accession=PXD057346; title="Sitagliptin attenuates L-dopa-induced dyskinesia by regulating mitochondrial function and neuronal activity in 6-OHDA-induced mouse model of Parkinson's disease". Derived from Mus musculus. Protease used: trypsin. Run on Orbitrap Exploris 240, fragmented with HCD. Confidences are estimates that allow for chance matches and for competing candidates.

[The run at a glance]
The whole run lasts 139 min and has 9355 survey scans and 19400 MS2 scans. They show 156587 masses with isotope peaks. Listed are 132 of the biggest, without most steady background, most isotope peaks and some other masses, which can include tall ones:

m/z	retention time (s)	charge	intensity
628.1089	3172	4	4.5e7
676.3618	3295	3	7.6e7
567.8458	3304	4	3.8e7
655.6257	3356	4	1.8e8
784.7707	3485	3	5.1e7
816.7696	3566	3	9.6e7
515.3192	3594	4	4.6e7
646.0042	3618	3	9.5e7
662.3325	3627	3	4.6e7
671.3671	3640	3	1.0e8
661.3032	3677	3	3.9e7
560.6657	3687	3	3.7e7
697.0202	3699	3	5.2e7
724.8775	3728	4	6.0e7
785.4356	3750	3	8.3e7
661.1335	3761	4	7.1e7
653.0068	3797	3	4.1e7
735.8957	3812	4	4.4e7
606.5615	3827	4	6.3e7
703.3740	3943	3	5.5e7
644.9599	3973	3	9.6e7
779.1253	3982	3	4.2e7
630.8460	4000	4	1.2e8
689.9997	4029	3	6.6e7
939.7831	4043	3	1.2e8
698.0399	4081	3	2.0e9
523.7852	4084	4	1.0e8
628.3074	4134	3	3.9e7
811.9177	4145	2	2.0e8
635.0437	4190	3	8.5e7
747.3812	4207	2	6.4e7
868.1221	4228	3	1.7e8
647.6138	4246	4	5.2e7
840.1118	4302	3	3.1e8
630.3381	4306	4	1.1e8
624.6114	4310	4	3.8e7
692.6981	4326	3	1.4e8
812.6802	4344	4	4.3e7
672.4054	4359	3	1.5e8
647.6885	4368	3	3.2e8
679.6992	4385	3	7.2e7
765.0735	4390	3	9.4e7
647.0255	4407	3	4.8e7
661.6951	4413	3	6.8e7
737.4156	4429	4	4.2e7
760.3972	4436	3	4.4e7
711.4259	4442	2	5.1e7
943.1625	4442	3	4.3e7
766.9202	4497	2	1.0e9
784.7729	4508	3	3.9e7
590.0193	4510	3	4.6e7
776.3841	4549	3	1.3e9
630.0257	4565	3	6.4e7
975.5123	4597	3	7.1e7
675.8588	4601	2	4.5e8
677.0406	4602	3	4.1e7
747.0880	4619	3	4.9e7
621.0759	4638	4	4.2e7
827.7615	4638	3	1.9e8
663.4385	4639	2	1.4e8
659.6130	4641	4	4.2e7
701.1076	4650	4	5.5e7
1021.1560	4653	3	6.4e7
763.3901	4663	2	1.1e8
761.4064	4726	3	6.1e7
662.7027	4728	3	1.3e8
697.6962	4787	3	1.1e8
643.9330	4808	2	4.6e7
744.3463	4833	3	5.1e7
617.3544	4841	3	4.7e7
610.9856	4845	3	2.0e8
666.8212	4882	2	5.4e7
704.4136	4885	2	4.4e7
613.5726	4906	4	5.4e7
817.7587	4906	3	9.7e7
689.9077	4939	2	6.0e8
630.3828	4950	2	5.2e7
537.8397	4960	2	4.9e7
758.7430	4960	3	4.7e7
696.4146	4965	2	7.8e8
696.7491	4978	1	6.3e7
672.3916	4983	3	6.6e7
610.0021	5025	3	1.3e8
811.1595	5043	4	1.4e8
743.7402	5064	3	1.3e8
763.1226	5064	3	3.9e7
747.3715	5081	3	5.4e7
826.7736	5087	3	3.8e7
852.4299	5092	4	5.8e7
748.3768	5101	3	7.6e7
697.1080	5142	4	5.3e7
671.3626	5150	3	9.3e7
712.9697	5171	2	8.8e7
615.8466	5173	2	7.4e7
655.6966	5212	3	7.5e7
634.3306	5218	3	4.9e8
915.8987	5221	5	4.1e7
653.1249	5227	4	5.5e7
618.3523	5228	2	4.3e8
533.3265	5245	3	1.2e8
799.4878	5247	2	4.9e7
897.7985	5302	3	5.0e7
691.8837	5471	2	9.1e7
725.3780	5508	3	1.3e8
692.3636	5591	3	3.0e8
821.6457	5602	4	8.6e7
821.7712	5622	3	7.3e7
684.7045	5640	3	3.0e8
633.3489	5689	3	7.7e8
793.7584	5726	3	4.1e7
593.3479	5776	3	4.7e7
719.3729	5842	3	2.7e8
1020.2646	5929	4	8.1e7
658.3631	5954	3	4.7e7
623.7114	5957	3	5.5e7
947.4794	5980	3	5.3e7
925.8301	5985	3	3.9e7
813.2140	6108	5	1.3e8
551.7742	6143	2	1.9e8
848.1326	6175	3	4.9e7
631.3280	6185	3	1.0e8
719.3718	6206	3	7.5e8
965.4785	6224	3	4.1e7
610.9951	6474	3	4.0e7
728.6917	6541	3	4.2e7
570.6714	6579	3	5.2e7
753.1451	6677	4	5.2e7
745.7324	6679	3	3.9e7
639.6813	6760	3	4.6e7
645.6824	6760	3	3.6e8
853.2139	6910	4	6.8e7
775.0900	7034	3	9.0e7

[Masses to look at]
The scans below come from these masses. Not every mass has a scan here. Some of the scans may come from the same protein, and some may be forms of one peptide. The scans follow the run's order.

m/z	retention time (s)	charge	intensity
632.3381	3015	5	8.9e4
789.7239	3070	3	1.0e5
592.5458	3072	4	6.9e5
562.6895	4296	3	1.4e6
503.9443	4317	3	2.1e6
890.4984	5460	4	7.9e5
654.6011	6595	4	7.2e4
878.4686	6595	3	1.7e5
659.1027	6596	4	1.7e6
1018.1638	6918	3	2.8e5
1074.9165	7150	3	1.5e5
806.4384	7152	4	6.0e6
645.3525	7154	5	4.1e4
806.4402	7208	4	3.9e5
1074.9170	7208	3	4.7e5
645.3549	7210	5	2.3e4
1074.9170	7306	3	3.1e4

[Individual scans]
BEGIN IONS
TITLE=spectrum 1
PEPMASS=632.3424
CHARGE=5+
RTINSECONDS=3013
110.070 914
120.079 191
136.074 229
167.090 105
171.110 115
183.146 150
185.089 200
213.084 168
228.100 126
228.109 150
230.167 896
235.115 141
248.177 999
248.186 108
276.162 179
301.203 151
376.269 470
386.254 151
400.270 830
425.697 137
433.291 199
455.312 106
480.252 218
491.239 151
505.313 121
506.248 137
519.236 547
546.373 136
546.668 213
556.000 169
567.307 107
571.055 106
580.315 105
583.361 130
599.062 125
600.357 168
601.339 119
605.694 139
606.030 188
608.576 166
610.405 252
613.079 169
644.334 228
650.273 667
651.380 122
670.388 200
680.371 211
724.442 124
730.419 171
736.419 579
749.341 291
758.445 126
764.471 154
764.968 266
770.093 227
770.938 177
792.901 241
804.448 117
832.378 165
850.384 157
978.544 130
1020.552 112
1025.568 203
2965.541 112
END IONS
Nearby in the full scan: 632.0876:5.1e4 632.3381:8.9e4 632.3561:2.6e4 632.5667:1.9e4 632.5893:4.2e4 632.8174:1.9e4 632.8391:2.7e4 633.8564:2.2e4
Fragment matches: immonium H (110.07) | immonium F (120.08) | immonium Y (136.07) | whole tag (230.17) | y1 (376.27) | a2 (491.24) | y2 (505.31) | b2 (519.24) | y6^2 (583.36) | y9^3 (605.69) | y9^3 isotope (606.03) | b3 (650.27) | y10^3 (651.38) | y11^3 (670.39) | y13^3 (736.42) | b4 (749.34) | b5-H2O (832.38) | b5 (850.38)
Candidate: [TMT6plex]-EC[Carbamidomethyl]MVTTPTGHK[TMT6plex]YEGVK[TMT6plex]FEK[TMT6plex], 0.99
Source protein: Uracil phosphoribosyltransferase homolog (Uprt, B1AVZ0)

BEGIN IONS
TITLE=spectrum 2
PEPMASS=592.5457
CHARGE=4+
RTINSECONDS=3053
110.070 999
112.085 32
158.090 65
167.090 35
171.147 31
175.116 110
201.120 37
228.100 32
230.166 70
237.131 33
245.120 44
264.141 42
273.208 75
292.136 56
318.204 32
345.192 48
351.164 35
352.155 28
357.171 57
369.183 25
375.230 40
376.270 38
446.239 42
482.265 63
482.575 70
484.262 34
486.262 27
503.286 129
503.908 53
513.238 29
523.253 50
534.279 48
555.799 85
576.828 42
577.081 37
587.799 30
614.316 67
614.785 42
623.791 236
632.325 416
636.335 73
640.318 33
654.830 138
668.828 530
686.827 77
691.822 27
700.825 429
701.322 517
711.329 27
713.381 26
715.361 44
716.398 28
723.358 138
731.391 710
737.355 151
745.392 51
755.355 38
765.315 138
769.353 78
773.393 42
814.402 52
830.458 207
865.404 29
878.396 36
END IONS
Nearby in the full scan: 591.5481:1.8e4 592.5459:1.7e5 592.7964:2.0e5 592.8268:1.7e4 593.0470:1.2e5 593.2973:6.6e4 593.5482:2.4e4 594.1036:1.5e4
Fragment matches: immonium H (110.07) | immonium R-NH3 (112.09) | y1-NH3 (158.09) | y1 (175.12) | internal LS (201.12) | whole tag (230.17) | internal HV (237.13) | y2-NH3 (245.12) | internal PGH (292.14) | b1 (345.19) | internal VEQ (357.17) | internal PRD (369.18) | y3 (375.23) | b2 (446.24) | internal DLPR (482.27) | y8^2 (484.26) | y4-NH3 (486.26) | y4 (503.29) | b12^3 (513.24) | internal PRDPG (523.25) | y5-H2O (614.32) | b9-H2O^2 (614.79) | b9^2 (623.79) | y5 (632.33) | b11-H2O^2 (691.82) | b11^2 (700.83) | b5-CH4SO (701.32) | y6-H2O (713.38) | y6 (731.39) | y13^2 (745.39) | b5 (765.32) | b12^2 (769.35) | b6-CH4SO (814.40) | y7 (830.46) | b6 (878.40)
Candidate: [TMT6plex]-DTM[Oxidation]GDLPRDPGHVVEQLSR, 0.99
Source protein: Neuronal pentraxin-2 (Nptx2, O70340)

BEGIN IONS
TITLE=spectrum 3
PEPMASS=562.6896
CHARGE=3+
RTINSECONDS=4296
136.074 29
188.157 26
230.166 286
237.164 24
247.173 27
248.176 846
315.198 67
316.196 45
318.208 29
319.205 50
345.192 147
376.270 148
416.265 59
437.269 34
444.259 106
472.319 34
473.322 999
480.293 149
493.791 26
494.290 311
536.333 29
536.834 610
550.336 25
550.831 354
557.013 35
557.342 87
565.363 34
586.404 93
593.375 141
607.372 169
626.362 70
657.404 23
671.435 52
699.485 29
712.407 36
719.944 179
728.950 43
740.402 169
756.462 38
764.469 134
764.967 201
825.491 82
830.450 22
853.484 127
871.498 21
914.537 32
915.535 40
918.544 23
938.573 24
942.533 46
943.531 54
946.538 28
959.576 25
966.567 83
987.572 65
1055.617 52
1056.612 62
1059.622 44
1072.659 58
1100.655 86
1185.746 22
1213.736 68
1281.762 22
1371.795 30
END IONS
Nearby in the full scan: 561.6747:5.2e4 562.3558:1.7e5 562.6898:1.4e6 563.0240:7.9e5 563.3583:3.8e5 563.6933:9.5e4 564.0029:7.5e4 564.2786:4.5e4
Fragment matches: whole tag (230.17) | y2^2 (237.16) | b1 (345.19) | y1 (376.27) | y2 (473.32) | b5^2 (494.29) | b6^2 (550.83) | precursor-NH3^3 (557.01) | y3 (586.40) | b7^2 (607.37) | y8^2 (671.44) | y4 (699.49) | a5 (959.58) | b5 (987.57) | a6 (1072.66) | b6 (1100.66) | a7 (1185.75) | b7 (1213.74)
Candidate: [TMT6plex]-DLK[TMT6plex]DGLIPK[TMT6plex], 0.60 or [TMT6plex]-DLK[TMT6plex]DLGIPK[TMT6plex], 0.10
These differ by one swap of neighbours.

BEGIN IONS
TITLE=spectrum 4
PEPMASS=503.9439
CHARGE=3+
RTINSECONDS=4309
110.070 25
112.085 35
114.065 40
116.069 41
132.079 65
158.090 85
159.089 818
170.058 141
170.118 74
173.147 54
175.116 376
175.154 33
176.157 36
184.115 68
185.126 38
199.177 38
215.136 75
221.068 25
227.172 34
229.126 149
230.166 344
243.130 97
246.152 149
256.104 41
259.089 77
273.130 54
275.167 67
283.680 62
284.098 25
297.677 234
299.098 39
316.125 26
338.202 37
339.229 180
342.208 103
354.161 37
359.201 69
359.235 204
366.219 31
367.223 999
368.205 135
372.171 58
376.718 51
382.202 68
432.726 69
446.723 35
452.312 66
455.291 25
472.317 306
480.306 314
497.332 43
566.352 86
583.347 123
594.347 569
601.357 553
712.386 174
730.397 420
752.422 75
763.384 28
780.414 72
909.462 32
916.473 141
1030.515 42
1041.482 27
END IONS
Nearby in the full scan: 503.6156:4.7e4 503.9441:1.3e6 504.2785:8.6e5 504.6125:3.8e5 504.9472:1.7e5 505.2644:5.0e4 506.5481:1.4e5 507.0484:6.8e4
Fragment matches: immonium H (110.07) | immonium R-NH3 (112.09) | y1-NH3 (158.09) | immonium W (159.09) | y1 (175.12) | b1^2 (184.12) | internal LA (185.13) | internal LL-CO (199.18) | internal EL-CO (215.14) | internal LL (227.17) | y2-NH3 (229.13) | whole tag (230.17) | internal EL (243.13) | y2 (246.15) | internal EE (259.09) | b3^2 (297.68) | internal WE (316.13) | a1 (339.23) | y3-NH3 (342.21) | internal EEL-H2O (354.16) | y3 (359.24) | b1 (367.22) | internal EEL (372.17) | b4-NH3^2 (382.20) | b5-NH3^2 (446.72) | a2 (452.31) | y4-NH3 (455.29) | y4 (472.32) | b2 (480.31) | a3 (566.35) | y5-H2O (583.35) | b3 (594.35) | y5 (601.36) | y6-H2O (712.39) | y6 (730.40) | b5 (909.46) | y7 (916.47) | y8 (1030.52)
Candidate: [TMT6plex]-HINWEELLAR, 0.99
Source protein: Ribosomal protein S6 kinase beta-1 (Rps6kb1, Q8BSK8)

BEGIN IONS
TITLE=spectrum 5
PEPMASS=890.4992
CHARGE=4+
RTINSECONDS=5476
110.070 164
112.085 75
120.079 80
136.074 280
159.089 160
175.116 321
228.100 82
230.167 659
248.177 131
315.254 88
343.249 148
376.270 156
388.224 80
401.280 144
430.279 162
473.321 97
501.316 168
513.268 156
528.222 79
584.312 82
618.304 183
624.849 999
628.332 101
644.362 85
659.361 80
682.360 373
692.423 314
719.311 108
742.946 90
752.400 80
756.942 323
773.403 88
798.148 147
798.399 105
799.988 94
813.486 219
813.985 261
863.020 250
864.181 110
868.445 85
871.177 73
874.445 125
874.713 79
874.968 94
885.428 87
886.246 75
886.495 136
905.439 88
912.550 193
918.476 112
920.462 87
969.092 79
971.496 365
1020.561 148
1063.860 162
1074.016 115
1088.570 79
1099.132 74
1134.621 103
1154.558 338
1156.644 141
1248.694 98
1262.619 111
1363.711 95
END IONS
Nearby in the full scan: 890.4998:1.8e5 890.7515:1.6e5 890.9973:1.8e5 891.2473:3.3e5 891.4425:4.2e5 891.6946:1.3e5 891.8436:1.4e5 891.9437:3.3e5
Fragment matches: immonium R-NH3 (112.09) | y1 (175.12) | whole tag (230.17) | a1 (315.25) | b1 (343.25) | y3 (388.22) | b2 (430.28) | a3 (473.32) | b3 (501.32) | y9^2 (624.85) | y10^2 (682.36) | b9^2 (692.42) | b10^2 (756.94) | b11^2 (813.49) | b11^2 isotope (813.99) | b12^2 (863.02) | y14^2 (868.45) | precursor-NH3^4 (886.25) | precursor-NH3^4 isotope (886.50) | b13^2 (912.55) | b14^2 (969.09) | y18^2 (1088.57) | y9 (1248.69) | y10 (1363.71)
Candidate: [TMT6plex]-ISAPLTK[TMT6plex]VDEIVVLSGDN[Deamidated]SK[TMT6plex]VTSEVNR, 0.99
Source protein: Flotillin-2 (Flot2, Q60634)

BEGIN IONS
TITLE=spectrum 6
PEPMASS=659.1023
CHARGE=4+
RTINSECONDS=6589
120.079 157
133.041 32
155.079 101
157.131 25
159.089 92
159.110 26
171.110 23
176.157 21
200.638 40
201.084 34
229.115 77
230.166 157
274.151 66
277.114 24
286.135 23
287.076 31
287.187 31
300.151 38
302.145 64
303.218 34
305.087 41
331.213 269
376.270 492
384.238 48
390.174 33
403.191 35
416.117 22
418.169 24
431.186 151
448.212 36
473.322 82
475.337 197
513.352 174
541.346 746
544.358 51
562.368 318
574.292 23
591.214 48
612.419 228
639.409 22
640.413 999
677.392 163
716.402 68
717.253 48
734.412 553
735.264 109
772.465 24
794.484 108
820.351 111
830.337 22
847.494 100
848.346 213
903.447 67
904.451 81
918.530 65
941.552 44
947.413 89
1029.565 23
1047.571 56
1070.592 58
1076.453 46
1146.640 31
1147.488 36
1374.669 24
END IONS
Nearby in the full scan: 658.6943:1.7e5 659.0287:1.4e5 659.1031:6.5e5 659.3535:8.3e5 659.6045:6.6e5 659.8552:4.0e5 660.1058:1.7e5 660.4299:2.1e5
Fragment matches: immonium F (120.08) | immonium C(cam) (133.04) | internal PG (155.08) | internal GI (171.11) | internal EA (201.08) | internal VE (229.12) | whole tag (230.17) | internal FE (277.11) | internal LGD (286.14) | internal C[Carbamidomethyl]SG-H2O (287.08) | internal VEA (300.15) | internal PGF (302.15) | a1 (303.22) | internal C[Carbamidomethyl]SG (305.09) | b1 (331.21) | y1 (376.27) | internal C[Carbamidomethyl]SGI (418.17) | internal PGFE (431.19) | y2 (475.34) | a3 (513.35) | b3 (541.35) | y3-H2O (544.36) | y3 (562.37) | internal PGFEC[Carbamidomethyl] (591.21) | a4 (612.42) | b4 (640.41) | y4 (677.39) | y5-H2O (716.40) | y5 (734.41) | b6 (794.48) | y6 (847.49) | y7 (918.53) | b7 (941.55) | y8-H2O (1029.57) | y8 (1047.57) | b8 (1070.59) | y9 (1146.64) | b11 (1374.67)
Candidate: [TMT6plex]-TPLVPGFEC[Carbamidomethyl]SGIVEALGDSVK[TMT6plex], 0.99
Source protein: Synaptic vesicle membrane protein VAT-1 homolog-like (Vat1l, Q80TB8)

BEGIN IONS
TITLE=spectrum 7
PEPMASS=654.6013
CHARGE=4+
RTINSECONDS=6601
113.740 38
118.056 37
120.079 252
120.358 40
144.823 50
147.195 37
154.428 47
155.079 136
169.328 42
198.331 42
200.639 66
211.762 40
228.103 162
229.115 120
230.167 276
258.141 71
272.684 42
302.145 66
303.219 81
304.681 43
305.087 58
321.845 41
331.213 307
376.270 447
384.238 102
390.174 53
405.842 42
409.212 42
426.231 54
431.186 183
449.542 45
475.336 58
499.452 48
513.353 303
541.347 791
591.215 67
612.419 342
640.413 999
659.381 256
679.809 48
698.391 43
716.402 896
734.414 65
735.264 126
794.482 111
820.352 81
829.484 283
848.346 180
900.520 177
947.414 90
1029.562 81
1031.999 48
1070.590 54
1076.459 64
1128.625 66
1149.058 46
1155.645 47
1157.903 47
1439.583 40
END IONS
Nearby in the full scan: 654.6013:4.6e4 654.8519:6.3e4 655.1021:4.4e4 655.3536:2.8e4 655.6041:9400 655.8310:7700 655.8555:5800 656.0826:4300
Against scan 6, this peptide measures about 18.00 Da lighter. Shared peaks include that scan's b1, b3, b4, b6, b8, y1 and y2. Shifted by that mass: scan 6's y4 to 659.38, y5 to 716.40, y6 to 829.48, y7 to 900.52, y8 to 1029.56.
Fragment matches: immonium F (120.08) | internal PG (155.08) | internal VE (229.12) | whole tag (230.17) | internal SGI (258.14) | y3^2 (272.68) | internal PGF (302.15) | a1 (303.22) | internal C[Carbamidomethyl]SG (305.09) | b1 (331.21) | y1 (376.27) | internal PGFE (431.19) | y2 (475.34) | a3 (513.35) | b3 (541.35) | internal PGFEC[Carbamidomethyl] (591.22) | a4 (612.42) | b4 (640.41) | y4 (659.38) | y5-H2O (698.39) | y5 (716.40) | b6 (794.48) | y6 (829.48) | y7 (900.52) | y8 (1029.56) | b8 (1070.59) | y9 (1128.63)
Candidate: [TMT6plex]-TPLVPGFEC[Carbamidomethyl]SGIVEALGDS[Dehydrated]VK[TMT6plex], 0.70 or [TMT6plex]-TPLVPGFEC[Carbamidomethyl]SGIVEALGD[Dehydrated]SVK[TMT6plex], 0.20
The fragments leave the site open.
Source protein: Synaptic vesicle membrane protein VAT-1 homolog-like (Vat1l, Q80TB8)

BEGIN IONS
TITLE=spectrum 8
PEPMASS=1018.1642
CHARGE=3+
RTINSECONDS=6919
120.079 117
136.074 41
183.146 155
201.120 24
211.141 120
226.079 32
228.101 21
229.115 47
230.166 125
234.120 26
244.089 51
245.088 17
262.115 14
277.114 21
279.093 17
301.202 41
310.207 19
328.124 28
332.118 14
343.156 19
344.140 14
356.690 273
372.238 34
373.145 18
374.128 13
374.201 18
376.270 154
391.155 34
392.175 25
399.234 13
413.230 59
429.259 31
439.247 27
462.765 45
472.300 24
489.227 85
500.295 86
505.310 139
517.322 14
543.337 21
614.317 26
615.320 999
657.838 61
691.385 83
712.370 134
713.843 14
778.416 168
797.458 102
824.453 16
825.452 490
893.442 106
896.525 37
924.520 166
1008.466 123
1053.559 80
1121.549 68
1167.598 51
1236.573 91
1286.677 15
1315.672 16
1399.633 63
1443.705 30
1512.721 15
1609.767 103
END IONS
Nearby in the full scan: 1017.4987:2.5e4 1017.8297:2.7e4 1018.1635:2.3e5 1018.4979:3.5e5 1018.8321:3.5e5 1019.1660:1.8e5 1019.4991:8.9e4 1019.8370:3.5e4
Fragment matches: immonium F (120.08) | immonium Y (136.07) | internal PL-CO (183.15) | internal VE-CO (201.12) | internal PL (211.14) | internal EN-H2O (226.08) | internal VE (229.12) | whole tag (230.17) | internal NF-CO (234.12) | internal EN (244.09) | internal NF (262.12) | internal FE (277.11) | internal YD (279.09) | b1 (301.20) | internal PLV (310.21) | internal VEN (343.16) | internal DLD (344.14) | b2 (372.24) | internal ENF-H2O (373.15) | internal PLY (374.20) | y1 (376.27) | internal ENF (391.16) | internal LYD (392.18) | b3 (429.26) | internal PLVE (439.25) | a4 (472.30) | internal PLYD (489.23) | b4 (500.30) | y2 (505.31) | b5 (615.32) | y3 (691.39) | b6 (712.37) | y4 (778.42) | a7 (797.46) | b7 (825.45) | y5 (893.44) | a8 (896.53) | b8 (924.52) | y6 (1008.47) | b9 (1053.56) | y7 (1121.55) | b10 (1167.60) | y8 (1236.57) | y9 (1399.63) | b12 (1443.71) | y10 (1512.72) | y11 (1609.77)
Candidate: [TMT6plex]-AAGADPLVENFEPLYDLDDSWEK[TMT6plex], 0.99
Source protein: Nuclear factor NF-kappa-B p105 subunit (Nfkb1, P25799)

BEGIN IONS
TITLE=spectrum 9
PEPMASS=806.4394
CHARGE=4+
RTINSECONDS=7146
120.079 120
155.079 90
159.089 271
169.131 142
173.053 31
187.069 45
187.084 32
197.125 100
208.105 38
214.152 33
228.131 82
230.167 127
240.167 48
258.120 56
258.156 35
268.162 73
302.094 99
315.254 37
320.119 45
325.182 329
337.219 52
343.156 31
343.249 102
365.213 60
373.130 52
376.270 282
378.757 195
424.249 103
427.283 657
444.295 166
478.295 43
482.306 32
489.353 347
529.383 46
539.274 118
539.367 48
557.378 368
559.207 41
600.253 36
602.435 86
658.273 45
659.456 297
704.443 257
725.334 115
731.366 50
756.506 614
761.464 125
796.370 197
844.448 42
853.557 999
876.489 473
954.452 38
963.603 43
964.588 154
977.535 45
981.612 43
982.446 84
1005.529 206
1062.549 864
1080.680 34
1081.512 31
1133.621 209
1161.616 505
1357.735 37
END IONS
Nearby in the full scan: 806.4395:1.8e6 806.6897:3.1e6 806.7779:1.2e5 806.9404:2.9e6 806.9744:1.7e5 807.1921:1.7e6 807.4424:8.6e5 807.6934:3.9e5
Fragment matches: immonium F (120.08) | internal PG (155.08) | immonium W (159.09) | internal VP-CO (169.13) | internal GD (173.05) | internal EG (187.07) | internal VP (197.13) | internal VQ (228.13) | whole tag (230.17) | internal AW (258.12) | internal PGI (268.16) | internal GDE (302.09) | a1 (315.25) | internal FGD (320.12) | internal PVQ (325.18) | internal QVD (343.16) | b1 (343.25) | internal PPGI (365.21) | internal DGEA (373.13) | y1 (376.27) | y5^2 (378.76) | internal VPVQ (424.25) | y6^2 (427.28) | b2 (444.30) | internal PPGII (478.30) | y2 (489.35) | a3 (529.38) | internal PVQVD (539.27) | b3-H2O (539.37) | b3 (557.38) | y3 (602.44) | y4 (659.46) | b4 (704.44) | y5 (756.51) | b5 (761.46) | y6 (853.56) | b6 (876.49) | y7-NH3 (964.59) | a7 (977.54) | y7 (981.61) | b7 (1005.53) | b8 (1062.55) | y8 (1080.68) | a9 (1133.62) | b9 (1161.62) | b11 (1357.74)
Candidate: [TMT6plex]-ITIFGDEGVPVQVDGEAWVQPPGIIK[TMT6plex], 0.99
Source protein: Diacylglycerol kinase eta (Dgkh, D3YXJ0)

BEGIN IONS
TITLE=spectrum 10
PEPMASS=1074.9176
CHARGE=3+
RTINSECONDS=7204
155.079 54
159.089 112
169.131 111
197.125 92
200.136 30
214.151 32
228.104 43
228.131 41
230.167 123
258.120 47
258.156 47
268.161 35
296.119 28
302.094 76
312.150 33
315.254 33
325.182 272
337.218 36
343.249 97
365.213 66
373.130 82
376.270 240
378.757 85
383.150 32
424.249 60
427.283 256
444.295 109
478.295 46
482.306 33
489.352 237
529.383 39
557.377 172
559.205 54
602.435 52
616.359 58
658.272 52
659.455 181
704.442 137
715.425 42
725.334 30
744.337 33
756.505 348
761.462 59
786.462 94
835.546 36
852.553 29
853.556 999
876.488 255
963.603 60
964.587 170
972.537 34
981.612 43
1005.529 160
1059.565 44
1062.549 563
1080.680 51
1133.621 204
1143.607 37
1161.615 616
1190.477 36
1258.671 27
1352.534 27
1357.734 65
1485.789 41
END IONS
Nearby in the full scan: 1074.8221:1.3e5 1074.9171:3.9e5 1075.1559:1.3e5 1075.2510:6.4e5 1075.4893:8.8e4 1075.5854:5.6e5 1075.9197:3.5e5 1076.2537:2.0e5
Same neutral mass as scan 9, at another charge. Shared peaks include that scan's y3, y4, y5, y5^2, y6, y6^2, y7 and y8.
Fragment matches: internal PG (155.08) | immonium W (159.09) | internal VP-CO (169.13) | internal VP (197.13) | internal VQ-CO (200.14) | internal VQ (228.13) | whole tag (230.17) | internal AW (258.12) | internal PGI (268.16) | internal GDE (302.09) | a1 (315.25) | internal PVQ (325.18) | b1 (343.25) | internal PPGI (365.21) | internal DGEA (373.13) | y1 (376.27) | y5^2 (378.76) | internal VPVQ (424.25) | y6^2 (427.28) | b2 (444.30) | internal PPGII (478.30) | y2 (489.35) | a3 (529.38) | b3 (557.38) | y3 (602.44) | y4 (659.46) | b4 (704.44) | y5 (756.51) | b5 (761.46) | y6 (853.56) | b6 (876.49) | y7-NH3 (964.59) | y7 (981.61) | b7 (1005.53) | b8 (1062.55) | y8 (1080.68) | a9 (1133.62) | b9-H2O (1143.61) | b9 (1161.62) | b10 (1258.67) | b11 (1357.73) | b12 (1485.79)
Candidate: [TMT6plex]-ITIFGDEGVPVQVDGEAWVQPPGIIK[TMT6plex], 0.99
Source protein: Diacylglycerol kinase eta (Dgkh, D3YXJ0)
Likely interfering peptide: [TMT6plex]-LLC[Carbamidomethyl]VAWSPVDPEC[Carbamidomethyl]IYSGADDFC[Carbamidomethyl]VYR (3+), giving b3 (616.36) | b4 (715.43) | y5 (744.34) | b5 (786.46) | b6 (972.54) | b7 (1059.57) | y11 (1352.53)

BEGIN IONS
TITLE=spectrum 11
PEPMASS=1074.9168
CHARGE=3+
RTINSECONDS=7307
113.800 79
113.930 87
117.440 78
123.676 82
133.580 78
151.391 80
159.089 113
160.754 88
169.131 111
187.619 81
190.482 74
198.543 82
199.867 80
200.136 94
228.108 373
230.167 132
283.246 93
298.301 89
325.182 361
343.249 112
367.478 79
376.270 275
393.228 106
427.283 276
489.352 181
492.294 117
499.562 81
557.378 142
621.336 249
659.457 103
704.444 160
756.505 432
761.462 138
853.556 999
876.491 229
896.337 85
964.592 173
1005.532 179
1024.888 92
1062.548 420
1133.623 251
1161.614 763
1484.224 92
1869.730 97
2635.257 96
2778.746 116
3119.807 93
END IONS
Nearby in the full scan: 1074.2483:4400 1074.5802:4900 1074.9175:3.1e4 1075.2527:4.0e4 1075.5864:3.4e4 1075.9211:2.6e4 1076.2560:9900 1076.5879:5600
Same neutral mass as scan 9, in a different charge state, but 3 min later. Recurring here: scan 9's b8, b9, y1, y2, y4, y5, y6 and y6^2.
Fragment matches: immonium W (159.09) | whole tag (230.17) | internal PVQ (325.18) | b1 (343.25) | y1 (376.27) | y6^2 (427.28) | y2 (489.35) | b3 (557.38) | y4 (659.46) | b4 (704.44) | y5 (756.51) | b5 (761.46) | y6 (853.56) | b6 (876.49) | y7-NH3 (964.59) | b7 (1005.53) | b8 (1062.55) | a9 (1133.62) | b9 (1161.61)
Candidate: [TMT6plex]-ITIFGDEGVPVQVDGEAWVQPPGIIK[TMT6plex], 0.99
Source protein: Diacylglycerol kinase eta (Dgkh, D3YXJ0)

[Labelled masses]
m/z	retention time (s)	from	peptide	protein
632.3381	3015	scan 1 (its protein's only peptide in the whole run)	[TMT6plex]-EC[Carbamidomethyl]MVTTPTGHK[TMT6plex]YEGVK[TMT6plex]FEK[TMT6plex]	Uprt (rests on one peptide)
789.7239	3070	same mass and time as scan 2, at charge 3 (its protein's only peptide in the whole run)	[TMT6plex]-DTM[Oxidation]GDLPRDPGHVVEQLSR	Nptx2 (rests on one peptide)
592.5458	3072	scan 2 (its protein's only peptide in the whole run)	[TMT6plex]-DTM[Oxidation]GDLPRDPGHVVEQLSR	Nptx2 (rests on one peptide)
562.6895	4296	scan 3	[TMT6plex]-DLK[TMT6plex]DGLIPK[TMT6plex] (uncertain)	-
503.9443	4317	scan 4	[TMT6plex]-HINWEELLAR	Rps6kb1
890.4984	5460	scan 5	[TMT6plex]-ISAPLTK[TMT6plex]VDEIVVLSGDN[Deamidated]SK[TMT6plex]VTSEVNR	Flot2
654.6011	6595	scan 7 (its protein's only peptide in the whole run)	[TMT6plex]-TPLVPGFEC[Carbamidomethyl]SGIVEALGDS[Dehydrated]VK[TMT6plex] (site uncertain)	Vat1l (rests on one peptide)
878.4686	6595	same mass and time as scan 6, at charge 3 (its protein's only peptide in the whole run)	[TMT6plex]-TPLVPGFEC[Carbamidomethyl]SGIVEALGDSVK[TMT6plex]	Vat1l (rests on one peptide)
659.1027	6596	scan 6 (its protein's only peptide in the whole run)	[TMT6plex]-TPLVPGFEC[Carbamidomethyl]SGIVEALGDSVK[TMT6plex]	Vat1l (rests on one peptide)
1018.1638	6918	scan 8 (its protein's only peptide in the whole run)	[TMT6plex]-AAGADPLVENFEPLYDLDDSWEK[TMT6plex]	Nfkb1 (rests on one peptide)
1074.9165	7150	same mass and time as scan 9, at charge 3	[TMT6plex]-ITIFGDEGVPVQVDGEAWVQPPGIIK[TMT6plex]	Dgkh
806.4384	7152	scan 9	[TMT6plex]-ITIFGDEGVPVQVDGEAWVQPPGIIK[TMT6plex]	Dgkh
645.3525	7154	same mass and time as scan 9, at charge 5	[TMT6plex]-ITIFGDEGVPVQVDGEAWVQPPGIIK[TMT6plex]	Dgkh
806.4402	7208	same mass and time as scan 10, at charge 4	[TMT6plex]-ITIFGDEGVPVQVDGEAWVQPPGIIK[TMT6plex]	Dgkh
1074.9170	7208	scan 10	[TMT6plex]-ITIFGDEGVPVQVDGEAWVQPPGIIK[TMT6plex]	Dgkh
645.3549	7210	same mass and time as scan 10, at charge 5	[TMT6plex]-ITIFGDEGVPVQVDGEAWVQPPGIIK[TMT6plex]	Dgkh
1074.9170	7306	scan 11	[TMT6plex]-ITIFGDEGVPVQVDGEAWVQPPGIIK[TMT6plex]	Dgkh